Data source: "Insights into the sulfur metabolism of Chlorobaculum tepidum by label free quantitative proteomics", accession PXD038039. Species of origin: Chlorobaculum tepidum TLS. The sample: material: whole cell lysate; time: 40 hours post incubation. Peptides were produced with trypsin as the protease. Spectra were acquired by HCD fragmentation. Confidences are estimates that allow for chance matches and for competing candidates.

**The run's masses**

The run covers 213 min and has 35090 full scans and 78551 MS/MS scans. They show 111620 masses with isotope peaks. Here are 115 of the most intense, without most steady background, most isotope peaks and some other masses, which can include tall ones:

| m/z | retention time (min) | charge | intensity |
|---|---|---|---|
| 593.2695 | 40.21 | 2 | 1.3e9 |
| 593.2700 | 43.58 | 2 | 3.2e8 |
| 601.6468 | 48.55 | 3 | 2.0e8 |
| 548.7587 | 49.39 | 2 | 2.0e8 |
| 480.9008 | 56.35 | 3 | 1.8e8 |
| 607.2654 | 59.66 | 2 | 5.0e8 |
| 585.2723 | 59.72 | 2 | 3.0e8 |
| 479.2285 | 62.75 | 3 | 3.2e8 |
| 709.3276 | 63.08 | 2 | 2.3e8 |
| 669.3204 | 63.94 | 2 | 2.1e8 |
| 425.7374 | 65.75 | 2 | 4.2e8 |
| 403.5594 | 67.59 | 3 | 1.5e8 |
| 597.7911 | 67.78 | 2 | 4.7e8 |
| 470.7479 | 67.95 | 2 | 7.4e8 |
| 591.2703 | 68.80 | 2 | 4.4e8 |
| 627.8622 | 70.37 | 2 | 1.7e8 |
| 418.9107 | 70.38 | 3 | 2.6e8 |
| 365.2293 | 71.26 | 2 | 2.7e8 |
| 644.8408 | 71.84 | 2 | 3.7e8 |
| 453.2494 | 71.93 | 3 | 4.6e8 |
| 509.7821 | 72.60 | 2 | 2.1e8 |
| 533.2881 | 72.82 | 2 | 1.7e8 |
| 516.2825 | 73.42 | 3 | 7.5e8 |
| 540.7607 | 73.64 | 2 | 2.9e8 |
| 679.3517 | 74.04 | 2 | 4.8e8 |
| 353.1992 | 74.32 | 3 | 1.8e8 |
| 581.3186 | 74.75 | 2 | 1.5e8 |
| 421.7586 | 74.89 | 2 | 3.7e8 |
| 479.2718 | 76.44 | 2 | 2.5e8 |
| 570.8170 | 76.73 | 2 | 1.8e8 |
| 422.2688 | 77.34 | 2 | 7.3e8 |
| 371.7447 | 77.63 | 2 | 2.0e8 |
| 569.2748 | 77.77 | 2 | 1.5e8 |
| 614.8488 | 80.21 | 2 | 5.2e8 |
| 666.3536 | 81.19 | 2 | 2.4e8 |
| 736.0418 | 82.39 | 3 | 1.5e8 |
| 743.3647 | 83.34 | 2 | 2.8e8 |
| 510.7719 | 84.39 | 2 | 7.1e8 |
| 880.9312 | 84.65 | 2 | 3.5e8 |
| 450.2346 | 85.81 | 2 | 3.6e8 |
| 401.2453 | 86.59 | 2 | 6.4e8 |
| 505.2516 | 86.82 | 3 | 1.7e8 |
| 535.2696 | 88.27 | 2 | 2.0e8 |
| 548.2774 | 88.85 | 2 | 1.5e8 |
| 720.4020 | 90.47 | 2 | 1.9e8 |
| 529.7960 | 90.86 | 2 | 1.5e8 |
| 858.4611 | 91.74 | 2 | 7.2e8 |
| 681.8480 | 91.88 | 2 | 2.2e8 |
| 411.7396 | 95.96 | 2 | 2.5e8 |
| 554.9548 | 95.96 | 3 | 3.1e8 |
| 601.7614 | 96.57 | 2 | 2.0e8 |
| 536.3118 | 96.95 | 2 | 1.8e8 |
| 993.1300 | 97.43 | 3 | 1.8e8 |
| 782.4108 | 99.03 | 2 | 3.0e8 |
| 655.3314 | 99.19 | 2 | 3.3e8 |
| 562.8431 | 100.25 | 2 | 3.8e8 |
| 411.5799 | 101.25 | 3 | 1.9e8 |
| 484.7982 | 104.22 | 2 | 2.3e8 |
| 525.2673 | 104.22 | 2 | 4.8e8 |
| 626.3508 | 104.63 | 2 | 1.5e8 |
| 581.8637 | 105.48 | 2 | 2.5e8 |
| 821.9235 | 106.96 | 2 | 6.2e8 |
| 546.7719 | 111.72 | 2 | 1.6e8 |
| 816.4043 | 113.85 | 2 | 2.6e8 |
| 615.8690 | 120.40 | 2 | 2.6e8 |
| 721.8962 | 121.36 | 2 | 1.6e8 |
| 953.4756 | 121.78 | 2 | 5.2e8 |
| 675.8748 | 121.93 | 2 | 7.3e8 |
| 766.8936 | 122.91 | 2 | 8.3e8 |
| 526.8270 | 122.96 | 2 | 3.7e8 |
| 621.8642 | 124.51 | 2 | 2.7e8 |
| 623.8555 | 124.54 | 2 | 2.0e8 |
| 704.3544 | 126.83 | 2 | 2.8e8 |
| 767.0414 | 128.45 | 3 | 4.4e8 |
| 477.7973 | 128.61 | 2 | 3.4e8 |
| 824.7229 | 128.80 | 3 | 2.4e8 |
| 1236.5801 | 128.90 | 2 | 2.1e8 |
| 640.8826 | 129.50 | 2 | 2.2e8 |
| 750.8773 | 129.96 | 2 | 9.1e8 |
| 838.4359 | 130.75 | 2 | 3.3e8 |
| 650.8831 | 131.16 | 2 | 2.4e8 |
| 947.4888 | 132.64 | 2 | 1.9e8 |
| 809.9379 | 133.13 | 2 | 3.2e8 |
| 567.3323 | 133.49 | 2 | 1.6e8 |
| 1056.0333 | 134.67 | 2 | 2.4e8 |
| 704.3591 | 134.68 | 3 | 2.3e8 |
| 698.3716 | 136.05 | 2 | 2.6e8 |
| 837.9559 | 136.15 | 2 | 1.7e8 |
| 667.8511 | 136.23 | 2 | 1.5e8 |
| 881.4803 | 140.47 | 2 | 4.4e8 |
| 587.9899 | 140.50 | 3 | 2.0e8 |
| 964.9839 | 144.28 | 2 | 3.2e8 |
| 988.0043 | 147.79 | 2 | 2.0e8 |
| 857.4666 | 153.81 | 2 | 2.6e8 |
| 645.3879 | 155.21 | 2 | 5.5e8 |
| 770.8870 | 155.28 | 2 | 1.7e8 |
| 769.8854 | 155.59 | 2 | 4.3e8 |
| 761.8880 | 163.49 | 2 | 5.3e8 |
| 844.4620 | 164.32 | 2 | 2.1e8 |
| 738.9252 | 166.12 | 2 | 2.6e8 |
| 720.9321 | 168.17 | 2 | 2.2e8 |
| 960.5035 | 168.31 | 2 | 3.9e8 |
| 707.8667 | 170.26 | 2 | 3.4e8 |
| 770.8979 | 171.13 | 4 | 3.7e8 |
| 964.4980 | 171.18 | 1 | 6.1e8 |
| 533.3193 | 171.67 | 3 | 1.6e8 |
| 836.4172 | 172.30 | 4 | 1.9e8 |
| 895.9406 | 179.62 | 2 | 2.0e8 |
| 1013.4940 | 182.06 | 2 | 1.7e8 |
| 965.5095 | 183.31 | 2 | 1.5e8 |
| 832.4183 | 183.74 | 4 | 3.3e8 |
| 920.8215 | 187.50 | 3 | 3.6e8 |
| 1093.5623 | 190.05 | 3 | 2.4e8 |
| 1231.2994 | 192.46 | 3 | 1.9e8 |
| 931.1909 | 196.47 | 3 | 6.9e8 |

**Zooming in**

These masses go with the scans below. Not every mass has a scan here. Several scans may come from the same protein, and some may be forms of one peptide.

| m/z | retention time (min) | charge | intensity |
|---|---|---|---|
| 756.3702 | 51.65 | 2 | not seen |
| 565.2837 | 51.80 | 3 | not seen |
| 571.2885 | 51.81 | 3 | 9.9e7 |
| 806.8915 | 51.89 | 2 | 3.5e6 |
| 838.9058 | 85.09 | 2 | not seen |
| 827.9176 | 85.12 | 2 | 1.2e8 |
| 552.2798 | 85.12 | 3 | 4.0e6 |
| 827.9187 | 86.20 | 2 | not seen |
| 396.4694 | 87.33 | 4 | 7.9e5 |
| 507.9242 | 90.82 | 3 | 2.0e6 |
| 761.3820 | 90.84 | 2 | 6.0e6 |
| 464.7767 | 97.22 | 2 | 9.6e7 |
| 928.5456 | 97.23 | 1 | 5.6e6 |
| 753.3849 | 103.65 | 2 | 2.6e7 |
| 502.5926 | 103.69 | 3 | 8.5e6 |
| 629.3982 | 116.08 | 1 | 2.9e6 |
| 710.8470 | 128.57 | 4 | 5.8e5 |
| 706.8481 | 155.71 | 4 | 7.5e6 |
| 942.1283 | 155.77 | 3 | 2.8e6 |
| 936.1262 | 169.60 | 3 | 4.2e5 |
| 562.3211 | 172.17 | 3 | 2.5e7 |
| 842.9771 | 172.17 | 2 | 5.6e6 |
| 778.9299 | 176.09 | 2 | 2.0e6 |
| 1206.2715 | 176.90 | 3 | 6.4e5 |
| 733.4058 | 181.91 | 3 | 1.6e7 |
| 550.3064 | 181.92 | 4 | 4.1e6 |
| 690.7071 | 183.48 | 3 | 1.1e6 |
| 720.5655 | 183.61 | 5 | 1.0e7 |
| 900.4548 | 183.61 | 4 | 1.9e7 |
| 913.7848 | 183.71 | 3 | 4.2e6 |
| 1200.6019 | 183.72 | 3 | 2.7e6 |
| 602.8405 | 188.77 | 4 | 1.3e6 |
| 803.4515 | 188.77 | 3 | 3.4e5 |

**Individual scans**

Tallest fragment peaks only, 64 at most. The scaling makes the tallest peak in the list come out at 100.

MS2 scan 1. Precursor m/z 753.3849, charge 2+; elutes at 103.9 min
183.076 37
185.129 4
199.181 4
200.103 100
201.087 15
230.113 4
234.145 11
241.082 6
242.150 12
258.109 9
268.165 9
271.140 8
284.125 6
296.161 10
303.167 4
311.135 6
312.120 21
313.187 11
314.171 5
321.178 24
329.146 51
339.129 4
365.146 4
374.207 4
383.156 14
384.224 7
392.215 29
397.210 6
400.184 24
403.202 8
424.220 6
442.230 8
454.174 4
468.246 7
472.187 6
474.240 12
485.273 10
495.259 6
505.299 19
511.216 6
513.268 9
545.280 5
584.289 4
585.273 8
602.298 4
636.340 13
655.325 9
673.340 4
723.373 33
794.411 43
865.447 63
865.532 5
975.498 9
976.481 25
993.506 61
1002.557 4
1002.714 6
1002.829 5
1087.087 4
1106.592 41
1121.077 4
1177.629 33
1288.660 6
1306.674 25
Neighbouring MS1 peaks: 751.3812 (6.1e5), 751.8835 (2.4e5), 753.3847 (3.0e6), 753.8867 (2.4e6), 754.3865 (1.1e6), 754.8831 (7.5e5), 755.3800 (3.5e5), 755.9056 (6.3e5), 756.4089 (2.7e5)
Peak labels: 234.145 y2 +SK, 321.178 y3 +S, 392.215 y4 +A, 505.299 y5 +L, 636.340 y6 +M, 723.373 y7 +S, 794.411 y8 +A, 865.447 y9 +A, 993.506 y10 +Q, 1106.592 y11 +L, 1177.629 y12 +A, 1306.674 y13 +E, 200.103 b2 +AQ, 329.146 b3 +E, 400.184 b4 +A, 513.268 b5 +L, 303.167 y3-H2O, 374.207 y4-H2O, 424.220 y9-H2O^2, 975.498 y10-H2O, 976.481 y10-NH3, 545.280 y11-NH3^2, 1288.660 y13-H2O, 183.076 b2-NH3, 311.135 b3-H2O, 312.120 b3-NH3, 383.156 b4-NH3, 495.259 b5-H2O, 485.273 a5, 185.129 internal AL, 201.087 internal EA, 230.113 internal AAS, 242.150 internal LQ, 258.109 internal QE, 271.140 internal QAA, 296.161 internal EAL-H2O, 313.187 internal ALQ, 314.171 internal EAL, 384.224 internal ALQA, 403.202 internal ASML, 442.230 internal QEAL
Shortlist:
1) AQEALQAASMLASSK [0.99]
From: Probable chaperone protein ClpB 2 (clpB2, Q8KA87)

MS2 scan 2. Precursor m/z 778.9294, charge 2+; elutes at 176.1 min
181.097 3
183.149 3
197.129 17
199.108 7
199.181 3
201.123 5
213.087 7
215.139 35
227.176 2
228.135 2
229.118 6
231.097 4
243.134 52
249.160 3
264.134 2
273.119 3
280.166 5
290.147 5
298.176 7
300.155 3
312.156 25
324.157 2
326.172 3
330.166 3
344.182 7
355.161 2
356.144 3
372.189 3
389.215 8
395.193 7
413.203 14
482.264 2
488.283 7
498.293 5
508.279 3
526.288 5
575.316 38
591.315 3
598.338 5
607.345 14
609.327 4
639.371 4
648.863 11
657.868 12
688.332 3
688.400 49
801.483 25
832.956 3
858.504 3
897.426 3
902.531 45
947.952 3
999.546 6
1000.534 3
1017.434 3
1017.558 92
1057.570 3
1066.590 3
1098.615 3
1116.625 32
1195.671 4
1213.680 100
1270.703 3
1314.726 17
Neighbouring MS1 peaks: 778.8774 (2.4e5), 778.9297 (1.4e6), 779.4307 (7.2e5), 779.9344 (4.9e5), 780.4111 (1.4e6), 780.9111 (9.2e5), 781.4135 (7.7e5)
Peak labels: 290.147 y2 +DR, 389.215 y3 +V, 488.283 y4 +V, 575.316 y5 +S, 688.400 y6 +L, 801.483 y7 +L, 902.531 y8 +T, 1017.558 y9 +D, 1116.625 y10 +V, 1213.680 y11 +P, 607.345 y11^2, 1314.726 y12 +T, 657.868 y12^2, 243.134 b2 +LE, 344.182 b3 +T, 273.119 y2-NH3, 372.189 y3-NH3, 999.546 y9-H2O, 1000.534 y9-NH3, 1098.615 y10-H2O, 1195.671 y11-H2O, 598.338 y11-H2O^2, 648.863 y12-H2O^2, 326.172 b3-H2O, 215.139 a2, 181.097 internal TP-H2O, 197.129 internal PV, 199.108 internal TP, 199.181 internal LL-CO, 201.123 internal LS, 213.087 internal ET-H2O, 227.176 internal LL, 231.097 internal ET, 280.166 internal TPV-H2O, 298.176 internal TPV, 312.156 internal PVD, 330.166 internal DTL, 413.203 internal TPVD, 526.288 internal PVDTL, 639.371 internal PVDTLL
Shortlist:
1) LETPVDTLLSVVDR [0.99]
From: Probable chaperone protein ClpB 2 (clpB2, Q8KA87)

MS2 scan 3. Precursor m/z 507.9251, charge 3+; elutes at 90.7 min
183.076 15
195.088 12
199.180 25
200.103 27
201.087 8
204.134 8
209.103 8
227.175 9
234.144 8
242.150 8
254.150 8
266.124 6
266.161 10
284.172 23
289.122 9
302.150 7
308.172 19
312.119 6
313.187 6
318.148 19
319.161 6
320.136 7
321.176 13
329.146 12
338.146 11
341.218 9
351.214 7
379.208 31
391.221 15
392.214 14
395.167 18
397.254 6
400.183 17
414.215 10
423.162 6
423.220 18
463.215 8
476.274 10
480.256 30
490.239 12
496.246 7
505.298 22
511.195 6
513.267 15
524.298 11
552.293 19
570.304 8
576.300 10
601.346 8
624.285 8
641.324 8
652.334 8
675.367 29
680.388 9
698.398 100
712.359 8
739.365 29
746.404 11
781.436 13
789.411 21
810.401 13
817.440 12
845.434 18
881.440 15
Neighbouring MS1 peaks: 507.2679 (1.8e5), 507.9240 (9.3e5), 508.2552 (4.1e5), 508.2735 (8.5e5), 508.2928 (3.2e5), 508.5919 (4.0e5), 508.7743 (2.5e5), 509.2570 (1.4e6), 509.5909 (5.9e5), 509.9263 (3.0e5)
Compared with scan 1, the neutral mass is about 16.00 Da heavier. Recurring here: scan 1's b2, b3, b4, b5, y2, y3, y4 and y5. Moved by the same mass: scan 1's y6 to 652.334, y7 to 739.365, y8 to 810.401, y9 to 881.440.
Peak labels: 234.144 y2 +SK, 321.176 y3 +S, 392.214 y4 +A, 505.298 y5 +L, 652.334 y6 +M[+15.9949], 739.365 y7 +S, 810.401 y8 +A, 881.440 y9 +A, 200.103 b2 +AQ, 329.146 b3 +E, 400.183 b4 +A, 513.267 b5 +L, 641.324 b6 +Q, 712.359 b7 +A, 675.367 y7-CH4SO, 746.404 y8-CH4SO, 817.440 y9-CH4SO, 183.076 b2-NH3, 312.119 b3-NH3, 313.187 internal ALQ
Shortlist:
1) AQEALQAASM[+15.9949]LASSK [0.99]
From: Probable chaperone protein ClpB 2 (clpB2, Q8KA87)

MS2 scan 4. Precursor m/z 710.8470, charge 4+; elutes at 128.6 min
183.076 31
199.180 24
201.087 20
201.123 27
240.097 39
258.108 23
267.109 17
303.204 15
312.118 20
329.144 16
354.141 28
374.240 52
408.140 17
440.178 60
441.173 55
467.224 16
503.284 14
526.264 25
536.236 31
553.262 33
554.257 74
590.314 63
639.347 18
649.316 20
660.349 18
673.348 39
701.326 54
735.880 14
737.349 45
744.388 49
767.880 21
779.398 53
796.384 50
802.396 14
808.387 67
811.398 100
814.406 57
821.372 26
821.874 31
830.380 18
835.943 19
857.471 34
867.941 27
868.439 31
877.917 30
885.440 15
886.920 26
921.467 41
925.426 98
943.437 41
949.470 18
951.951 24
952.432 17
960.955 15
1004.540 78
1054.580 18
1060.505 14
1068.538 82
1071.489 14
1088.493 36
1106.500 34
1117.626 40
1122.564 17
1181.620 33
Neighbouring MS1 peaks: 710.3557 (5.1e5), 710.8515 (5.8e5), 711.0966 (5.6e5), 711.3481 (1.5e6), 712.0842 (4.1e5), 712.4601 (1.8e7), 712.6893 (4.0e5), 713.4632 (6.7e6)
Peak labels: 303.204 y3 +GVK, 374.240 y4 +A, 503.284 y5 +E, 590.314 y6 +S, 737.349 y7 +M[+15.9949], 808.387 y8 +A, 921.467 y9 +I, 1068.538 y10 +F, 1181.620 y11 +L, 767.880 y14^2 +SEH, 811.398 y15^2 +S, 867.941 y16^2 +I, 949.470 y17^2 +Y, 201.087 b2 +EA, 943.437 b8, 1106.500 b9 +Y, 830.380 b14^2, 886.920 b15^2 +L, 673.348 y7-CH4SO, 744.388 y8-CH4SO, 857.471 y9-CH4SO, 1004.540 y10-CH4SO, 526.264 y10-NH3^2, 1117.626 y11-CH4SO, 735.880 y14-CH4SO^2, 779.398 y15-CH4SO^2, 802.396 y15-H2O^2, 835.943 y16-CH4SO^2, 183.076 b2-H2O, 312.118 b3-H2O, 440.178 b4-H2O, 553.262 b5-H2O, 796.384 b7-H2O, 925.426 b8-H2O, 1088.493 b9-H2O, 821.372 b14-H2O^2, 877.917 b15-H2O^2, 201.123 internal IS, 240.097 internal EQ-H2O, 258.108 internal EQ, 267.109 internal EH, 329.144 internal AEQ, 354.141 internal SEH, 408.140 internal DEY, 441.173 internal SSEH, 467.224 internal SEHL, 536.236 internal KDEY, 821.874 b14-H2O^2 isotope, 868.439 y16^2 isotope
Shortlist:
1) EAEQLKDEYISSEHLFIAM[+15.9949]SEAGVK [0.99]
From: Probable chaperone protein ClpB 2 (clpB2, Q8KA87)

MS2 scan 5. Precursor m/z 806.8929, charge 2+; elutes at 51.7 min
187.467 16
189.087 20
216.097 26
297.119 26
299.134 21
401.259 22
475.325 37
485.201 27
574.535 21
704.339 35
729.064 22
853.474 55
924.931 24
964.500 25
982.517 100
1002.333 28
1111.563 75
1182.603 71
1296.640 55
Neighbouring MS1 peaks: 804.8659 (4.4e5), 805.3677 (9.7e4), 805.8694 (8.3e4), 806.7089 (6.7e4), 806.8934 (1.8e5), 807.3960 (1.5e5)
Peak labels: 475.325 y4, 853.474 y7 +SYQ, 982.517 y8 +E, 1111.563 y9 +E, 1182.603 y10 +A, 1296.640 y11 +N, 189.087 b2 +TS, 964.500 y8-H2O, 704.339 y12-NH3^2, 299.134 b3-H2O, 485.201 b5-NH3, 216.097 internal SQ
Shortlist:
1) TSQNAEESYQSLKK [0.99]
From: Probable chaperone protein ClpB 2 (clpB2, Q8KA87)

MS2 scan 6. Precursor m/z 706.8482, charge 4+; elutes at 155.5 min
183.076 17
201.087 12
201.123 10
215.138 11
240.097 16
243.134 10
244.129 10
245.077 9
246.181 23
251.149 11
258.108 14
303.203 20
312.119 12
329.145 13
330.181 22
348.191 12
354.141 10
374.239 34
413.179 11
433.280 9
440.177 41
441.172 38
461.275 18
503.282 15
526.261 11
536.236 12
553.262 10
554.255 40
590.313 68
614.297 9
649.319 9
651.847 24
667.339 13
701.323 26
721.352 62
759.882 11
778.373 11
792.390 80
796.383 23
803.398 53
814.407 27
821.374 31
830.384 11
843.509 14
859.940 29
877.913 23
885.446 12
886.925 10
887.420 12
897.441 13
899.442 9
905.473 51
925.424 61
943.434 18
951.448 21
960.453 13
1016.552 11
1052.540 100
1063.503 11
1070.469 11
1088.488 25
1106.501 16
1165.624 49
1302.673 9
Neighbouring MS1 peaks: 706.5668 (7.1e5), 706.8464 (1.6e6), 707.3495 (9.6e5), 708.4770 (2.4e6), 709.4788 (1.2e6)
Against scan 4, this peptide measures about 16.00 Da lighter. Shared peaks include scan 4's b8, b9, b14^2, b15^2, y3, y4, y5 and y6. Shifted by that mass: scan 4's y7 to 721.352, y8 to 792.390, y9 to 905.473, y10 to 1052.540, y11 to 1165.624.
Peak labels: 246.181 y2 +VK, 303.203 y3 +G, 374.239 y4 +A, 503.282 y5 +E, 590.313 y6 +S, 721.352 y7 +M, 792.390 y8 +A, 905.473 y9 +I, 1052.540 y10 +F, 1165.624 y11 +L, 1302.673 y12 +H, 651.847 y12^2, 759.882 y14^2 +SE, 803.398 y15^2 +S, 859.940 y16^2 +I, 1063.503 y19^2 +DEY, 201.087 b2 +EA, 943.434 b8, 1106.501 b9 +Y, 830.384 b14^2, 886.925 b15^2 +L, 960.453 b16^2 +F, 183.076 b2-H2O, 312.119 b3-H2O, 440.177 b4-H2O, 553.262 b5-H2O, 796.383 b7-H2O, 925.424 b8-H2O, 1088.488 b9-H2O, 821.374 b14-H2O^2, 877.913 b15-H2O^2, 951.448 b16-H2O^2, 201.123 internal IS, 240.097 internal EQ-H2O, 244.129 internal KD, 245.077 internal DE, 251.149 internal HL, 258.108 internal EQ, 329.145 internal AEQ, 354.141 internal SEH, 441.172 internal SSEH, 536.236 internal KDEY, 887.420 b15^2 isotope
Shortlist:
1) EAEQLKDEYISSEHLFIAMSEAGVK [0.99]
From: Probable chaperone protein ClpB 2 (clpB2, Q8KA87)

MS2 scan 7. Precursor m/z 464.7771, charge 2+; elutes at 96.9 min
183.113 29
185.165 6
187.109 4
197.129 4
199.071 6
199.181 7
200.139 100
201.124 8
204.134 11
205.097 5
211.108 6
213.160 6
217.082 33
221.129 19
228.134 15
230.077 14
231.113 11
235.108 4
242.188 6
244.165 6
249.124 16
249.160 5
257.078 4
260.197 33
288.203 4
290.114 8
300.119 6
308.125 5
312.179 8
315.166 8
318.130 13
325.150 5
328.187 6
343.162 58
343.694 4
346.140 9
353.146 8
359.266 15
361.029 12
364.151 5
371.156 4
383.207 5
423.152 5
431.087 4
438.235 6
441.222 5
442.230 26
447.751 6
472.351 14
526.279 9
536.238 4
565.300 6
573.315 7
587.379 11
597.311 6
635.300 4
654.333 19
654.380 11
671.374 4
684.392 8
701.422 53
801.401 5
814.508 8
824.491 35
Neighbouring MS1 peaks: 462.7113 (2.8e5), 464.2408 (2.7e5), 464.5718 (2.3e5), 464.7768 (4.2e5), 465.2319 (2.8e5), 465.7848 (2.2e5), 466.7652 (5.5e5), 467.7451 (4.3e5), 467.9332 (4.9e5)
Peak labels: 260.197 y2 +IK, 359.266 y3 +V, 472.351 y4 +L, 587.379 y5 +D, 701.422 y6 +N, 814.508 y7 +L, 228.134 b2 +NL, 242.188 y2-H2O, 684.392 y6-NH3, 211.108 b2-NH3, 325.150 b3-NH3, 200.139 a2, 328.187 internal DLV, 343.162 internal LND, 442.230 internal NDLV
Shortlist:
1) NLNDLVIK [0.99]
From: Probable chaperone protein ClpB 2 (clpB2, Q8KA87)

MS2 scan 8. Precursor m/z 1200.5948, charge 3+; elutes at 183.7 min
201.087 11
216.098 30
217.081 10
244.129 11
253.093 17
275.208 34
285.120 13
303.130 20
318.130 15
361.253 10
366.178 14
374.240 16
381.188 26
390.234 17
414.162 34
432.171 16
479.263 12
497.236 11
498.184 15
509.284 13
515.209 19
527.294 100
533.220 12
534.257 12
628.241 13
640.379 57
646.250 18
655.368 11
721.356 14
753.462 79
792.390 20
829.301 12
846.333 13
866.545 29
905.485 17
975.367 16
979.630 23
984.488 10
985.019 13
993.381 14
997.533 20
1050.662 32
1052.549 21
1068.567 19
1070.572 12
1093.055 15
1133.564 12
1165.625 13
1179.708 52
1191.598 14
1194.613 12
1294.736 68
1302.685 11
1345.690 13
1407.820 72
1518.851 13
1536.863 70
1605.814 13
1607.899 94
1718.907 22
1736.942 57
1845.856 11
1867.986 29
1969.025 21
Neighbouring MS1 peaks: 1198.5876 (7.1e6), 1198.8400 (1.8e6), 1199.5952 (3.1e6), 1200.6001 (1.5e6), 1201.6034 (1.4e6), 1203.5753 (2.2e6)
Peak labels: 374.240 y4, 721.356 y7 +MSE, 792.390 y8 +A, 905.485 y9 +I, 1052.549 y10 +F, 1165.625 y11 +L, 1302.685 y12 +H, 1605.814 y15 +SSE, 1718.907 y16 +I, 534.257 b5, 1345.690 b12, 479.263 b9-H2O^2, 1194.613 prec-NH3^3
Shortlist:
1) VFDTALKEAEQLKDEYISSEHLFIAMSEAGVK isolated at M+1 [0.65]
2) VFDTALKEAEQ[+0.9840]LKDEYISSEHLFIAMSEAGVK [0.25]
Deamidation and a 13C precursor both add about 1 Da.
From: Probable chaperone protein ClpB 2 (clpB2, Q8KA87)

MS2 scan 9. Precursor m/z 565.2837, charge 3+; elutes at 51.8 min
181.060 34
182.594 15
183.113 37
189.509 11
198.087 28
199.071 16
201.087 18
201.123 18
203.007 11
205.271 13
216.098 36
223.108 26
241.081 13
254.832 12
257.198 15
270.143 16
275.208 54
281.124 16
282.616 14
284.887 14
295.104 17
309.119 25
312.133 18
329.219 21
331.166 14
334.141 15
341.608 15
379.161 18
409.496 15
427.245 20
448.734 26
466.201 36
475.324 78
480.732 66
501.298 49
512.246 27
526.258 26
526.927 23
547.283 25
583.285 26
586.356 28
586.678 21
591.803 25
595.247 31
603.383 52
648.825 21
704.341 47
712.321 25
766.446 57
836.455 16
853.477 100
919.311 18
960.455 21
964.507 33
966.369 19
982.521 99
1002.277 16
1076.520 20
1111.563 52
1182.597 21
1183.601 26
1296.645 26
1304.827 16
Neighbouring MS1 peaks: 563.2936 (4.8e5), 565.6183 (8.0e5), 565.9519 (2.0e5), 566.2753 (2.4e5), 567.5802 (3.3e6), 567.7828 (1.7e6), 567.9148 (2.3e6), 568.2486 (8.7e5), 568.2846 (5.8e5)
Peak labels: 275.208 y2 +KK, 475.324 y4 +SL, 603.383 y5 +Q, 766.446 y6 +Y, 853.477 y7 +S, 427.245 y7^2, 982.521 y8 +E, 1111.563 y9 +E, 1182.597 y10 +A, 591.803 y10^2, 1296.645 y11 +N, 648.825 y11^2, 201.123 b2 +VT, 270.143 b3 +S[-18.0106], 512.246 b5 +QN, 583.285 b6 +A, 712.321 b7 +E, 257.198 y2-H2O, 586.356 y5-NH3, 836.455 y7-NH3, 964.507 y8-H2O, 547.283 y9-H2O^2, 704.341 y12-NH3^2, 183.113 b2-H2O, 198.087 internal S[-18.0106]Q, 201.087 internal AE, 216.098 internal QS, 312.133 internal S[-18.0106]QN, 329.219 internal SLK, 379.161 internal SYQ, 1183.601 y10 isotope
Shortlist:
1) VTS[-18.0106]QNAEESYQSLKK [0.45]
2) VT[-18.0106]SQNAEESYQSLKK [0.40]
These differ only in where the modification sits.
From: Probable chaperone protein ClpB 2 (clpB2, Q8KA87)

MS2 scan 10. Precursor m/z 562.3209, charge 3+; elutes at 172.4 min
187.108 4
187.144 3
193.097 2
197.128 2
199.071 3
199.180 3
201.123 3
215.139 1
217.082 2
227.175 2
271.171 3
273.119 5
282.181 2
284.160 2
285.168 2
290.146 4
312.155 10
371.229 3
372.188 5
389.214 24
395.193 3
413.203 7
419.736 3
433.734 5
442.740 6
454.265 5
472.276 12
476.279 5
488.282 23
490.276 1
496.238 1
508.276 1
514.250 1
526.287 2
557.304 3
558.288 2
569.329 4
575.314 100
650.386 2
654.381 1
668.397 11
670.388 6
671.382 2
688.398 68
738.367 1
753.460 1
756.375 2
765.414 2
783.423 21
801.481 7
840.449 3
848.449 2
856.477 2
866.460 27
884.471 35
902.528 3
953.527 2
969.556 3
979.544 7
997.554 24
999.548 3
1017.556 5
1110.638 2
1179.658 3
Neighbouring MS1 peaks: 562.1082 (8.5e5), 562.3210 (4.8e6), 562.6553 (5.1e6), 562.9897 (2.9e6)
Compared with scan 2, the neutral mass is about 128.10 Da heavier. Recurring here: scan 2's y2, y3, y4, y5, y6, y7, y8 and y9. Moved by the same mass: scan 2's b2 to 371.229 (b3 here), b3 to 472.276 (b4 here).
Peak labels: 290.146 y2 +DR, 389.214 y3 +V, 488.282 y4 +V, 575.314 y5 +S, 688.398 y6 +L, 801.481 y7 +L, 902.528 y8 +T, 1017.556 y9 +D, 371.229 b3 +KLE, 472.276 b4 +T, 569.329 b5 +P, 285.168 b5^2, 668.397 b6 +V, 783.423 b7 +D, 884.471 b8 +T, 442.740 b8^2, 997.554 b9 +L, 1110.638 b10 +L, 273.119 y2-NH3, 372.188 y3-NH3, 557.304 y5-H2O, 558.288 y5-NH3, 670.388 y6-H2O, 999.548 y9-H2O, 454.265 b4-H2O, 650.386 b6-H2O, 765.414 b7-H2O, 866.460 b8-H2O, 433.734 b8-H2O^2, 979.544 b9-H2O, 490.276 b9-H2O^2, 1179.658 b11-H2O, 856.477 a8, 969.556 a9, 187.108 internal SV, 187.144 internal TL-CO, 197.128 internal PV, 199.071 internal DT-H2O, 199.180 internal LL-CO, 201.123 internal LS, 215.139 internal TL, 217.082 internal DT, 227.175 internal LL, 312.155 internal PVD, 413.203 internal TPVD, 526.287 internal PVDTL
Shortlist:
1) KLETPVDTLLSVVDR [0.99]
From: Probable chaperone protein ClpB 2 (clpB2, Q8KA87)

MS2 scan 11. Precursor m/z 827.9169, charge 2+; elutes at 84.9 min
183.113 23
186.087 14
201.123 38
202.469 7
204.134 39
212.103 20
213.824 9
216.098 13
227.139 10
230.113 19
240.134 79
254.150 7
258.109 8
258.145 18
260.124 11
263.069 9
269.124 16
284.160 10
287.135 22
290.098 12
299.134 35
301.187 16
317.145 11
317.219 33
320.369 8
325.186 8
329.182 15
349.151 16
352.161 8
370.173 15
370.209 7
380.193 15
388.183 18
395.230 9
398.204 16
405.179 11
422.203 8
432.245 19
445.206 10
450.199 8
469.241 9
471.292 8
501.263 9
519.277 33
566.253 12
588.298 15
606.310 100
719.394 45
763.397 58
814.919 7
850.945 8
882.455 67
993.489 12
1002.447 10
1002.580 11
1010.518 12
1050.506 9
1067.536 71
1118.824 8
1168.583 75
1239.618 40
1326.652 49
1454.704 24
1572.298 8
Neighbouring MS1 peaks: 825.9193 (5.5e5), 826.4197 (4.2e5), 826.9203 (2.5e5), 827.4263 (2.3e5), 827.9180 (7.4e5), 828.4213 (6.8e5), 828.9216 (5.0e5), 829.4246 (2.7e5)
Peak labels: 204.134 y2 +GK, 317.219 y3 +L, 432.245 y4 +D, 519.277 y5 +S, 606.310 y6 +S, 719.394 y7 +I, 882.455 y8 +Y, 1010.518 y9 +Q, 1067.536 y10 +G, 1168.583 y11 +T, 1239.618 y12 +A, 1326.652 y13 +S, 1454.704 y15 +GA, 201.123 b2 +VT, 258.145 b3 +G, 329.182 b4 +A, 588.298 b7 +SAT, 501.263 y5-H2O, 993.489 y9-NH3, 1050.506 y10-NH3, 183.113 b2-H2O, 240.134 b3-H2O, 398.204 b5-H2O, 469.241 b6-H2O, 301.187 a4, 186.087 internal GQ, 212.103 internal TGA-H2O, 216.098 internal GAS, 230.113 internal TGA, 260.124 internal SAT, 269.124 internal TGQ-H2O, 287.135 internal TGQ, 290.098 internal SSD, 317.145 internal TGAS, 349.151 internal GQY, 450.199 internal TGQY
Shortlist:
1) VTGASATGQYISSDLGK [0.99]
From: Probable chaperone protein ClpB 2 (clpB2, Q8KA87)

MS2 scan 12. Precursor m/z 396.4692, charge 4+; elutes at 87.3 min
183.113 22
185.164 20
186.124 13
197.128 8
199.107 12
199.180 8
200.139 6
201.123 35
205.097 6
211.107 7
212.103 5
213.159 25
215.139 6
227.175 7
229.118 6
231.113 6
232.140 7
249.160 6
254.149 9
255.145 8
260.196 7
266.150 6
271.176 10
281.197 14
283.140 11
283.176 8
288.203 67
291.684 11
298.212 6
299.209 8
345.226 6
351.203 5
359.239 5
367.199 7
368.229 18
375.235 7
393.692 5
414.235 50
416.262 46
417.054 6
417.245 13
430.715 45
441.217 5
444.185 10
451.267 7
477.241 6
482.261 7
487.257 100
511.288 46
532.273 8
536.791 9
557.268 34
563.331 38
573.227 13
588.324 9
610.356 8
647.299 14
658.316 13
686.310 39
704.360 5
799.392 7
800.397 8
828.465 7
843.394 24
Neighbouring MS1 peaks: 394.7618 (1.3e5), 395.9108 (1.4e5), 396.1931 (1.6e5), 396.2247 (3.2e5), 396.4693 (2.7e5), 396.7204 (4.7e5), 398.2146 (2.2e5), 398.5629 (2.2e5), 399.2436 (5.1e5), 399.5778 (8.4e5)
Peak labels: 288.203 y2 +IR, 417.245 y3 +E, 532.273 y4 +D, 647.299 y5 +D, 430.715 y7^2 +GR, 487.257 y8^2 +I, 536.791 y9^2 +V, 186.124 b2 +GK, 299.209 b3 +L, 414.235 b4 +D, 511.288 b5 +P, 610.356 b6 +V, 351.203 b10^3, 271.176 y2-NH3, 393.692 y6-NH3^2, 843.394 y7-NH3, 281.197 b3-H2O, 199.107 b4-NH3^2, 185.164 internal VI-CO, 197.128 internal PV, 201.123 internal LD-CO, 213.159 internal VI, 229.118 internal LD, 444.185 internal GRDD
Shortlist:
1) GKLDPVIGRDDEIR [0.99]
From: Probable chaperone protein ClpB 2 (clpB2, Q8KA87)

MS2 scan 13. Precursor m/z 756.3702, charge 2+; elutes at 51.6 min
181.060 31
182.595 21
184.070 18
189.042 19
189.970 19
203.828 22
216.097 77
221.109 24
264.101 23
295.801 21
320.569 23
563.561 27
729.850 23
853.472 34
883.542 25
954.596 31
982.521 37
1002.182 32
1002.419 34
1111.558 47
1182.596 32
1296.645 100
Against scan 5, the neutral mass is about 101.05 Da lighter. The peaks in common include that scan's y7, y8, y9, y10 and y11.
Peak labels: 853.472 y7, 982.521 y8 +E, 1111.558 y9 +E, 1182.596 y10 +A, 1296.645 y11 +N, 216.097 b2 +SQ
Shortlist:
1) SQNAEESYQSLKK [0.90]
From: Probable chaperone protein ClpB 2 (clpB2, Q8KA87)

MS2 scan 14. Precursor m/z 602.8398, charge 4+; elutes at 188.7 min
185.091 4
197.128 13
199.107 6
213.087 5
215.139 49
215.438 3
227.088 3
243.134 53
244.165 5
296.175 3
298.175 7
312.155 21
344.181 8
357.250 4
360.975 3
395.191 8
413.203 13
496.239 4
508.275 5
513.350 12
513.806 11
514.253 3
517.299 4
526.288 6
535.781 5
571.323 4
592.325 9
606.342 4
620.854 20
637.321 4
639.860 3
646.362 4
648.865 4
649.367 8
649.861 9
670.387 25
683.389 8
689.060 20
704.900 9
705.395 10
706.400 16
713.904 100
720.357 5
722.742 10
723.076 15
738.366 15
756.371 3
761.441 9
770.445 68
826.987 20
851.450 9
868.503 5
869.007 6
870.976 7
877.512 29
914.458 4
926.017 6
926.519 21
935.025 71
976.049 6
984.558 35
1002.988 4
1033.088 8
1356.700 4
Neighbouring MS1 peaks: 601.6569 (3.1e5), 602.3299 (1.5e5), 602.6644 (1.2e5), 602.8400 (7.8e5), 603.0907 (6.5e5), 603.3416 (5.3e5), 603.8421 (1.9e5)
Against scan 2, the neutral mass is about 851.49 Da heavier. The peaks in common include that scan's b2 and b3. Moved by the same mass, divided by the ion's charge: that scan's y11^2 to 1033.088 (y18^2 here).
Peak labels: 244.165 y2 +PK, 357.250 y3 +I, 513.350 y4 +R, 513.806 y8^2, 571.323 y9^2 +D, 620.854 y10^2 +V, 670.387 y11^2 +V, 713.904 y12^2 +S, 770.445 y13^2 +L, 826.987 y14^2 +L, 877.512 y15^2 +T, 935.025 y16^2 +D, 984.558 y17^2 +V, 1033.088 y18^2 +P, 689.060 y18^3, 722.742 y19^3 +T, 243.134 b2 +LE, 344.181 b3 +T, 756.371 b7, 704.900 y12-H2O^2, 705.395 y12-NH3^2, 761.441 y13-H2O^2, 868.503 y15-H2O^2, 869.007 y15-NH3^2, 926.017 y16-H2O^2, 926.519 y16-NH3^2, 976.049 y17-NH3^2, 637.321 b6-H2O, 738.366 b7-H2O, 851.450 b8-H2O, 215.139 a2, 197.128 internal PV, 199.107 internal TP, 298.175 internal TPV, 312.155 internal PVD, 413.203 internal TPVD, 526.288 internal PVDTL, 723.076 y19^3 isotope
Shortlist:
1) LETPVDTLLSVVDREIDRIPK [0.99]
From: Probable chaperone protein ClpB 2 (clpB2, Q8KA87)

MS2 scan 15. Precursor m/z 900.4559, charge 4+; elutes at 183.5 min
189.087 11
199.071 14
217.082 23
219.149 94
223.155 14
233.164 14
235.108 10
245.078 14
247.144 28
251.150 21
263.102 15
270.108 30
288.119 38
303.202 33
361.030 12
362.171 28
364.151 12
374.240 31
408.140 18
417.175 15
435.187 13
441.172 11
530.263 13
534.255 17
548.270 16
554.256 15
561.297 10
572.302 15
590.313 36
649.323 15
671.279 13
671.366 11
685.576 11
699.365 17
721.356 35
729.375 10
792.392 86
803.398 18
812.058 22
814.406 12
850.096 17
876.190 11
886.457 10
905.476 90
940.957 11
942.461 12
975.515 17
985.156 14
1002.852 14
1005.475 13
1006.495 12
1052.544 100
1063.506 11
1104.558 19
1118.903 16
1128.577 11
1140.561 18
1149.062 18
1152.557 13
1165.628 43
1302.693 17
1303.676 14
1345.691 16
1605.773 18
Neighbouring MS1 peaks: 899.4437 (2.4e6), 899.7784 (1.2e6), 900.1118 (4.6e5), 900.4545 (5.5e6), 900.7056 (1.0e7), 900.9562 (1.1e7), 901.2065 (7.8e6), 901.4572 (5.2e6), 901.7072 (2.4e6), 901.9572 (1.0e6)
Compared with scan 6, the neutral mass is about 774.43 Da heavier. Recurring here: that scan's y7, y8, y9, y10, y11, y12, y15^2 and y19^2. Shifted by that mass: that scan's b2 to 975.515 (b9 here).
Peak labels: 303.202 y3 +GVK, 374.240 y4 +A, 590.313 y6 +SE, 721.356 y7 +M, 792.392 y8 +A, 905.476 y9 +I, 1052.544 y10 +F, 1165.628 y11 +L, 1302.693 y12 +H, 803.398 y15^2 +SSE, 1063.506 y19^2, 247.144 b2 +VF, 362.171 b3 +D, 534.255 b5 +TA, 975.515 b9, 1104.558 b10 +E, 1345.691 b12 +QL, 1149.062 b20^2, 812.058 b21^3 +H, 572.302 y6-H2O, 219.149 a2, 189.087 internal DT-CO, 199.071 internal DT-H2O, 217.082 internal DT, 223.155 internal HL-CO, 235.108 internal FD-CO, 245.078 internal DE, 251.150 internal HL, 263.102 internal FD, 270.108 internal DTA-H2O, 288.119 internal DTA, 364.151 internal FDT, 408.140 internal DEY, 435.187 internal FDTA, 441.172 internal SSEH
Shortlist:
1) VFDTALKEAEQLKDEYISSEHLFIAMSEAGVK [0.99]
From: Probable chaperone protein ClpB 2 (clpB2, Q8KA87)

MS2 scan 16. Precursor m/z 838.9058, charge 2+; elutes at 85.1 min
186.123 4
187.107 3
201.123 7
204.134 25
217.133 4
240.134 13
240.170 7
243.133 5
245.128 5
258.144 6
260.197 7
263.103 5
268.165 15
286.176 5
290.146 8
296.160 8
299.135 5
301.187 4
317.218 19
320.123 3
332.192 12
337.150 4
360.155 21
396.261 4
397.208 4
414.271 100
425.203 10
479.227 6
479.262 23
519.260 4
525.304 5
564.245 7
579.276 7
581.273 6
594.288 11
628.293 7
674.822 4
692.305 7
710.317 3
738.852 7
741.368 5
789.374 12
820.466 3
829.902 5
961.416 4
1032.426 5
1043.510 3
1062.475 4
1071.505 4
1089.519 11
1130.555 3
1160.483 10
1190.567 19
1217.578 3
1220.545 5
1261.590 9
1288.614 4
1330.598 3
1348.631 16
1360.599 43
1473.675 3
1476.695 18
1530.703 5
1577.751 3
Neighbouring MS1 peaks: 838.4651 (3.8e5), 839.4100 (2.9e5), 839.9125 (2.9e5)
Compared with scan 11, this peptide measures about 21.98 Da heavier. Shared peaks include scan 11's b2, b3, y2 and y3. Shifted by that mass: that scan's y6 to 628.293, y7 to 741.368, y10 to 1089.519, y11 to 1190.567, y13 to 1348.631.
Peak labels: 204.134 y2 +GK, 317.218 y3 +L, 628.293 y6 +SSD[+21.9819], 741.368 y7 +I, 1089.519 y10 +GQY, 1190.567 y11 +T, 1348.631 y13 +SA, 674.822 y13^2, 1476.695 y15 +GA, 738.852 y15^2, 1577.751 y16 +T, 789.374 y16^2, 201.123 b2 +VT, 258.144 b3 +G, 1360.599 b14, 1473.675 b15 +L, 1530.703 b16 +G, 186.123 y2-H2O, 187.107 y2-NH3, 1071.505 y10-H2O, 240.134 b3-H2O, 829.902 prec-H2O^2
Shortlist:
1) VTGASATGQYISSDLGK with a sodium ion in place of a proton (+21.982 Da) (unlocalised) [0.90]
From: Probable chaperone protein ClpB 2 (clpB2, Q8KA87)

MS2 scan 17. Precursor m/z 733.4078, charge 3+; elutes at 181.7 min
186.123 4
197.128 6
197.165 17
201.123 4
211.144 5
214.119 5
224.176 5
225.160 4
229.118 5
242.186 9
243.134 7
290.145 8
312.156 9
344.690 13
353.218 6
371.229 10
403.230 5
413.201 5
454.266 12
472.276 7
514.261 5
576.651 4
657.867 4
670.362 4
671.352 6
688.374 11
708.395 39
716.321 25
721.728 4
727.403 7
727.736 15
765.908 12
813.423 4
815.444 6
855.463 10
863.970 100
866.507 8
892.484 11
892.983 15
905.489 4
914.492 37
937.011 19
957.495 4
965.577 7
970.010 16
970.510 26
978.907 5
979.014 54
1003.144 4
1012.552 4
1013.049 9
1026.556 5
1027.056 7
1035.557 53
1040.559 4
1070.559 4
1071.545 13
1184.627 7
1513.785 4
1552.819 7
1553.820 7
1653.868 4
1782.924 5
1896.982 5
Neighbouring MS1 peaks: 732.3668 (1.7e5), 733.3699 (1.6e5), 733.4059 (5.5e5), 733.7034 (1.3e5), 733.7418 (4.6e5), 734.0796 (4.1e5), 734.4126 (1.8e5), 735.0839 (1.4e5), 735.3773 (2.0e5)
Relative to scan 10, the neutral mass is about 513.26 Da heavier. The peaks in common include scan 10's b3, b4 and y2.
Peak labels: 290.145 y2 +DR, 403.230 y3 +I, 688.374 y5 +RE, 344.690 y5^2, 657.867 y11^2, 708.395 y12^2 +T, 765.908 y13^2 +D, 815.444 y14^2 +V, 863.970 y15^2 +P, 914.492 y16^2 +T, 979.014 y17^2 +E, 1035.557 y18^2 +L, 242.186 b2 +KL, 371.229 b3 +E, 472.276 b4 +T, 1012.552 b18^2, 514.261 y4-H2O, 670.362 y5-H2O, 671.352 y5-NH3, 1070.559 y9-H2O, 1071.545 y9-NH3, 1184.627 y10-NH3, 1513.785 y13-NH3, 855.463 y15-NH3^2, 905.489 y16-H2O^2, 970.010 y17-H2O^2, 970.510 y17-NH3^2, 1026.556 y18-H2O^2, 224.176 b2-H2O, 225.160 b2-NH3, 353.218 b3-H2O, 454.266 b4-H2O, 727.403 prec-H2O^3, 727.736 prec-NH3^3, 197.128 internal PV, 201.123 internal LS, 229.118 internal ID, 243.134 internal LE, 312.156 internal PVD, 413.201 internal TPVD, 1013.049 b18^2 isotope, 1027.056 y18-H2O^2 isotope
Shortlist:
1) KLETPVDTLLSVVDREIDR [0.99]
From: Probable chaperone protein ClpB 2 (clpB2, Q8KA87)

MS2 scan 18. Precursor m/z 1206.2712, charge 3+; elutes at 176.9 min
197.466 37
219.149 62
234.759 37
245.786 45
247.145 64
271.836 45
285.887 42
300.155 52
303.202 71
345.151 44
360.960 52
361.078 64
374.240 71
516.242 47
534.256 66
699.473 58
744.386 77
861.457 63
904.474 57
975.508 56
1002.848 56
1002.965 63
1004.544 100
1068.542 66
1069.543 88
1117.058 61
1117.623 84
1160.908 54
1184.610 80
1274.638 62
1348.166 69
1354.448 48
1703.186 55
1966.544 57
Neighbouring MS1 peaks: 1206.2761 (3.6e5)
Peak labels: 303.202 y3 +GVK, 374.240 y4 +A, 1068.542 y10, 247.145 b2 +VF, 534.256 b5 +DTA, 904.474 b8 +LKE, 975.508 b9 +A, 744.386 y8-CH4SO, 1004.544 y10-CH4SO, 1117.623 y11-CH4SO, 516.242 b5-H2O, 219.149 a2, 1069.543 y10 isotope
Shortlist:
1) VFDTALKEAEQLKDEYISSEHLFIAM[+15.9949]SEAGVK isolated at M+2 [0.55]
From: Probable chaperone protein ClpB 2 (clpB2, Q8KA87), if the peptide is right

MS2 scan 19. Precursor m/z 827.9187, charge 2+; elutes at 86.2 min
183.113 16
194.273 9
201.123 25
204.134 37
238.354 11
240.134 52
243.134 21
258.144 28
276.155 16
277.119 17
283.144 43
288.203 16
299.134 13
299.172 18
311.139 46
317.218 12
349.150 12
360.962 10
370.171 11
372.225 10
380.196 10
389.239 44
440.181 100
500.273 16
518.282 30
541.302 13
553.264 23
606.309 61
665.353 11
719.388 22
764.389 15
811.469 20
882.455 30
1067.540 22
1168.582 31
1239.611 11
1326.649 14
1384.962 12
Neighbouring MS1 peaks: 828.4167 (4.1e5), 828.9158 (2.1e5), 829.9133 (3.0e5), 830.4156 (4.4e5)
The same precursor as scan 11. Shared peaks include that scan's y3, y6, y7, y8, y10, y11, y12 and y13.
Peak labels: 204.134 y2 +GK, 317.218 y3 +L, 606.309 y6 +SSD, 719.388 y7 +I, 882.455 y8 +Y, 1067.540 y10 +GQ, 1168.582 y11 +T, 1239.611 y12 +A, 1326.649 y13 +S, 201.123 b2 +VT, 258.144 b3 +G, 183.113 b2-H2O, 240.134 b3-H2O, 349.150 internal GQY
Shortlist:
1) VTGASATGQYISSDLGK [0.99]
From: Probable chaperone protein ClpB 2 (clpB2, Q8KA87)

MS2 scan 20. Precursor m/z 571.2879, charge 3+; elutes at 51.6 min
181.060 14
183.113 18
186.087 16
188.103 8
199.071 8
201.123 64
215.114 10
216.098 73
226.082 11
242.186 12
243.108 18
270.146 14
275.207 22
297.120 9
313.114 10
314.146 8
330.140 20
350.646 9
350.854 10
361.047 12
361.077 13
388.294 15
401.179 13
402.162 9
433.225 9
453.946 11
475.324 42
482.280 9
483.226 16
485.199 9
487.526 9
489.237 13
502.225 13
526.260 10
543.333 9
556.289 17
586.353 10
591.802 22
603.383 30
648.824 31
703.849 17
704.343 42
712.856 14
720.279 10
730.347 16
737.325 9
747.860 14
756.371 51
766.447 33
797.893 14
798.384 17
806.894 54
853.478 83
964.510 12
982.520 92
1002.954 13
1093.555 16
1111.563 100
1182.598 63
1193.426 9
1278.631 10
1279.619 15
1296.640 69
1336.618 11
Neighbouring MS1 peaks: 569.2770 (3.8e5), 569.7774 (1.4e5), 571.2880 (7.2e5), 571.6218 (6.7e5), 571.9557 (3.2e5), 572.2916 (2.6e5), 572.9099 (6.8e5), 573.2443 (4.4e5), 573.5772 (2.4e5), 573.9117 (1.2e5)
Against scan 5, this peptide measures about 99.07 Da heavier. The peaks in common include that scan's y4, y7, y8, y9, y10 and y11.
Peak labels: 275.207 y2 +KK, 388.294 y3 +L, 475.324 y4 +S, 603.383 y5 +Q, 766.447 y6 +Y, 853.478 y7 +S, 982.520 y8 +E, 1111.563 y9 +E, 556.289 y9^2, 1182.598 y10 +A, 591.802 y10^2, 1296.640 y11 +N, 648.824 y11^2, 712.856 y12^2 +Q, 756.371 y13^2 +S, 806.894 y14^2 +T, 201.123 b2 +VT, 586.353 y5-NH3, 964.510 y8-H2O, 1093.555 y9-H2O, 1278.631 y11-H2O, 1279.619 y11-NH3, 703.849 y12-H2O^2, 704.343 y12-NH3^2, 747.860 y13-NH3^2, 797.893 y14-H2O^2, 798.384 y14-NH3^2, 183.113 b2-H2O, 270.146 b3-H2O, 186.087 internal NA, 188.103 internal SQ-CO, 215.114 internal QN-CO, 216.098 internal SQ, 242.186 internal LK, 243.108 internal QN, 314.146 internal QNA, 330.140 internal SQN, 401.179 internal SQNA
Shortlist:
1) VTSQNAEESYQSLKK [0.99]
From: Probable chaperone protein ClpB 2 (clpB2, Q8KA87)

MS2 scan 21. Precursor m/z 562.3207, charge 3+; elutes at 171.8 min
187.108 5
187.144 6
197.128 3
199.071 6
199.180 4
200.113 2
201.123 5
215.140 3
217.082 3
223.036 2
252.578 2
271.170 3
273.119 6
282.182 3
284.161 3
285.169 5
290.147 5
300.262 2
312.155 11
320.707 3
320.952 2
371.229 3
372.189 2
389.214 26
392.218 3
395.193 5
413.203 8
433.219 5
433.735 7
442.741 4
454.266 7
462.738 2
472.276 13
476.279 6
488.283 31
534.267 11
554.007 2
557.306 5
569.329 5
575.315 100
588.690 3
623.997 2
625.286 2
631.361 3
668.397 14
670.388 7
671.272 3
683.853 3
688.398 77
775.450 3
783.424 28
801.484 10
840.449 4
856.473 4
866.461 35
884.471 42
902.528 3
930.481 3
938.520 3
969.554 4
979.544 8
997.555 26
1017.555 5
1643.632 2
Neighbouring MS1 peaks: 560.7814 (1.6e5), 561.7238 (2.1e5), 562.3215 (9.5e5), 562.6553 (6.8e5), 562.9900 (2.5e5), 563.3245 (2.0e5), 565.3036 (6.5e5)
The same precursor as scan 10. Shared peaks include that scan's y2, y3, y4, y5, y6, y7, y8 and y9.
Peak labels: 290.147 y2 +DR, 389.214 y3 +V, 488.283 y4 +V, 575.315 y5 +S, 688.398 y6 +L, 801.484 y7 +L, 902.528 y8 +T, 1017.555 y9 +D, 371.229 b3 +KLE, 472.276 b4 +T, 569.329 b5 +P, 285.169 b5^2, 668.397 b6 +V, 783.424 b7 +D, 392.218 b7^2, 884.471 b8 +T, 442.741 b8^2, 997.555 b9 +L, 273.119 y2-NH3, 372.189 y3-NH3, 557.306 y5-H2O, 670.388 y6-H2O, 454.266 b4-H2O, 866.461 b8-H2O, 433.735 b8-H2O^2, 979.544 b9-H2O, 856.473 a8, 187.108 internal SV, 187.144 internal TL-CO, 197.128 internal PV, 199.071 internal DT-H2O, 201.123 internal LS, 215.140 internal TL, 217.082 internal DT, 312.155 internal PVD, 413.203 internal TPVD
Shortlist:
1) KLETPVDTLLSVVDR [0.99]
From: Probable chaperone protein ClpB 2 (clpB2, Q8KA87)

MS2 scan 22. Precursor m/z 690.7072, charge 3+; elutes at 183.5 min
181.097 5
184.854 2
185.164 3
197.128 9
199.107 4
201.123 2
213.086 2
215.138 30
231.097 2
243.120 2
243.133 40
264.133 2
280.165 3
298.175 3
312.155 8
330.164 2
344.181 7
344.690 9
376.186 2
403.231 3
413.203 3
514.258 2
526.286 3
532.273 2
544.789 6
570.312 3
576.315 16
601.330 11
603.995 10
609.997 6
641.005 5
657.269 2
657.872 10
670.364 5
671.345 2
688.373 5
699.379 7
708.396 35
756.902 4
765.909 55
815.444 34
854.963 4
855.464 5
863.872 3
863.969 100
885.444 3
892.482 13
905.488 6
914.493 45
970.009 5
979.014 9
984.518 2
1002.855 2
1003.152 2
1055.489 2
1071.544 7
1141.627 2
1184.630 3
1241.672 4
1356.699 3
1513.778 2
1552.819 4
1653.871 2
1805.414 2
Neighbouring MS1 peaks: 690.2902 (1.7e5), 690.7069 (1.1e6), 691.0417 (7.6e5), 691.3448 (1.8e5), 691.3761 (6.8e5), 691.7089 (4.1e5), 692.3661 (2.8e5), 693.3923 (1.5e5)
Relative to scan 17, this peptide measures about 128.10 Da lighter. The peaks in common include that scan's y5^2, y11^2, y12^2, y13^2, y14^2, y15^2, y16^2 and y17^2. Shifted by that mass: that scan's b3 to 243.133 (b2 here), b4 to 344.181 (b3 here).
Peak labels: 403.231 y3 +IDR, 532.273 y4 +E, 688.373 y5 +R, 344.690 y5^2, 544.789 y9^2, 601.330 y10^2 +L, 657.872 y11^2 +L, 708.396 y12^2 +T, 765.909 y13^2 +D, 815.444 y14^2 +V, 863.969 y15^2 +P, 576.315 y15^3, 914.493 y16^2 +T, 609.997 y16^3, 979.014 y17^2 +E, 243.133 b2 +LE, 344.181 b3 +T, 514.258 y4-H2O, 670.364 y5-H2O, 671.345 y5-NH3, 885.444 y7-NH3, 984.518 y8-NH3, 1071.544 y9-NH3, 1184.630 y10-NH3, 1513.778 y13-NH3, 756.902 y13-H2O^2, 854.963 y15-H2O^2, 855.464 y15-NH3^2, 905.488 y16-H2O^2, 970.009 y17-H2O^2, 215.138 a2, 181.097 internal TP-H2O, 197.128 internal PV, 199.107 internal TP, 201.123 internal LS, 213.086 internal ET-H2O, 231.097 internal ET, 280.165 internal TPV-H2O, 298.175 internal TPV, 312.155 internal PVD, 330.164 internal DTL, 413.203 internal TPVD, 526.286 internal PVDTL
Shortlist:
1) LETPVDTLLSVVDREIDR [0.99]
From: Probable chaperone protein ClpB 2 (clpB2, Q8KA87)

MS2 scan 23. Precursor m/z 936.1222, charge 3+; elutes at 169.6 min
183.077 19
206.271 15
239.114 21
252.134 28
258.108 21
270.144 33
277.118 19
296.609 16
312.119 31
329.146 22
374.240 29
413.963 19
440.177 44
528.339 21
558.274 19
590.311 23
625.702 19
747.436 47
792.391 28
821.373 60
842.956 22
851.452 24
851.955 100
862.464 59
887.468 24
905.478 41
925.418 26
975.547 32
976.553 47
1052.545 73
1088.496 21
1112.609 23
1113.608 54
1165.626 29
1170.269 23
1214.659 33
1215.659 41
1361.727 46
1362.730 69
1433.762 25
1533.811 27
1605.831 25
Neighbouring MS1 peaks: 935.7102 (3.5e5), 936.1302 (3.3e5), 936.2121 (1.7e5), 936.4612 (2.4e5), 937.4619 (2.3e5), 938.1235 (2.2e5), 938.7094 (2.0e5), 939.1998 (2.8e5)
Peak labels: 374.240 y4, 590.311 y6 +SE, 792.391 y8 +AM, 905.478 y9 +I, 1052.545 y10 +F, 1165.626 y11 +L, 183.077 b2 +[-18.0106]-EA, 312.119 b3 +E, 440.177 b4 +Q, 925.418 b8, 1088.496 b9 +Y, 821.373 b14^2, 887.468 y9-H2O, 258.108 internal EAG, 329.146 internal AEQ
Shortlist:
1) [-18.0106]-EAEQLKDEYISSEHLFIAMSEAGVK [0.40]
From: Probable chaperone protein ClpB 2 (clpB2, Q8KA87), if the peptide is right

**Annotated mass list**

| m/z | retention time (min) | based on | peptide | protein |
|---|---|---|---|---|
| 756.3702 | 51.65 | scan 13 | SQNAEESYQSLKK | clpB2 |
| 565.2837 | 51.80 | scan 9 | VTS[-18.0106]QNAEESYQSLKK (site uncertain) | clpB2 |
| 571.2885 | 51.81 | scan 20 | VTSQNAEESYQSLKK | clpB2 |
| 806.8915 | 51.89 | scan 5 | TSQNAEESYQSLKK | clpB2 |
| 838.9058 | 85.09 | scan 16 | VTGASATGQYISSDLGK with a sodium ion in place of a proton (+21.982 Da) (unlocalised) | clpB2 |
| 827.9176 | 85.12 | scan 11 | VTGASATGQYISSDLGK | clpB2 |
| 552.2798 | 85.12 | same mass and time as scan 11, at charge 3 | VTGASATGQYISSDLGK | clpB2 |
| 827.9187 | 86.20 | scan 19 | VTGASATGQYISSDLGK | clpB2 |
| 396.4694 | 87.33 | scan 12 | GKLDPVIGRDDEIR | clpB2 |
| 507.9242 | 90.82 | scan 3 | AQEALQAASM[+15.9949]LASSK | clpB2 |
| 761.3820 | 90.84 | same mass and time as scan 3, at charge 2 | AQEALQAASM[+15.9949]LASSK | clpB2 |
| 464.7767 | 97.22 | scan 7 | NLNDLVIK | clpB2 |
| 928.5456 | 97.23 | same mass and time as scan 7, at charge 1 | NLNDLVIK | clpB2 |
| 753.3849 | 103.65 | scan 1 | AQEALQAASMLASSK | clpB2 |
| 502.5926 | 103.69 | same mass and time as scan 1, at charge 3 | AQEALQAASMLASSK | clpB2 |
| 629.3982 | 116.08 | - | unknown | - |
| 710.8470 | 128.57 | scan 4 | EAEQLKDEYISSEHLFIAM[+15.9949]SEAGVK | clpB2 |
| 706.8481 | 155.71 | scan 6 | EAEQLKDEYISSEHLFIAMSEAGVK | clpB2 |
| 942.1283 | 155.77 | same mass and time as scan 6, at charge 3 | EAEQLKDEYISSEHLFIAMSEAGVK | clpB2 |
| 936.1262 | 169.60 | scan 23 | [-18.0106]-EAEQLKDEYISSEHLFIAMSEAGVK (only a guess) | clpB2, if the peptide is right |
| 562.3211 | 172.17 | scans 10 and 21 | KLETPVDTLLSVVDR | clpB2 |
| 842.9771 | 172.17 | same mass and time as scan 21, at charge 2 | KLETPVDTLLSVVDR | clpB2 |
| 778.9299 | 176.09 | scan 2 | LETPVDTLLSVVDR | clpB2 |
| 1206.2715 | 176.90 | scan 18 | VFDTALKEAEQLKDEYISSEHLFIAM[+15.9949]SEAGVK isolated at M+2 (uncertain) | clpB2, if the peptide is right |
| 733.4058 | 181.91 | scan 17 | KLETPVDTLLSVVDREIDR | clpB2 |
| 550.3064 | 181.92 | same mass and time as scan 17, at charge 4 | KLETPVDTLLSVVDREIDR | clpB2 |
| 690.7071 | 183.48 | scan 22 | LETPVDTLLSVVDREIDR | clpB2 |
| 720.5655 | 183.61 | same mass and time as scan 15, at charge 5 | VFDTALKEAEQLKDEYISSEHLFIAMSEAGVK | clpB2 |
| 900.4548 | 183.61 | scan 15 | VFDTALKEAEQLKDEYISSEHLFIAMSEAGVK | clpB2 |
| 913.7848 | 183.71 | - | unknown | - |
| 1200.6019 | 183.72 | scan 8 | VFDTALKEAEQLKDEYISSEHLFIAMSEAGVK isolated at M+1 (uncertain) | clpB2 |
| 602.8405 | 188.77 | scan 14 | LETPVDTLLSVVDREIDRIPK | clpB2 |
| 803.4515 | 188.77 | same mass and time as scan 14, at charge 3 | LETPVDTLLSVVDREIDRIPK | clpB2 |

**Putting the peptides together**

- Scans 1, 2, 3, 4, 5, 6, 7, 8, 9, 10, 11, 12, 13, 14, 15, 16, 17, 19, 20, 21 and 22: 14 peptides of Probable chaperone protein ClpB 2 (clpB2, Q8KA87). These scans cover residues 12-26, 54-124, 152-166 and 170-191 of its 442 residues. Scans 18 and 23 may belong here too.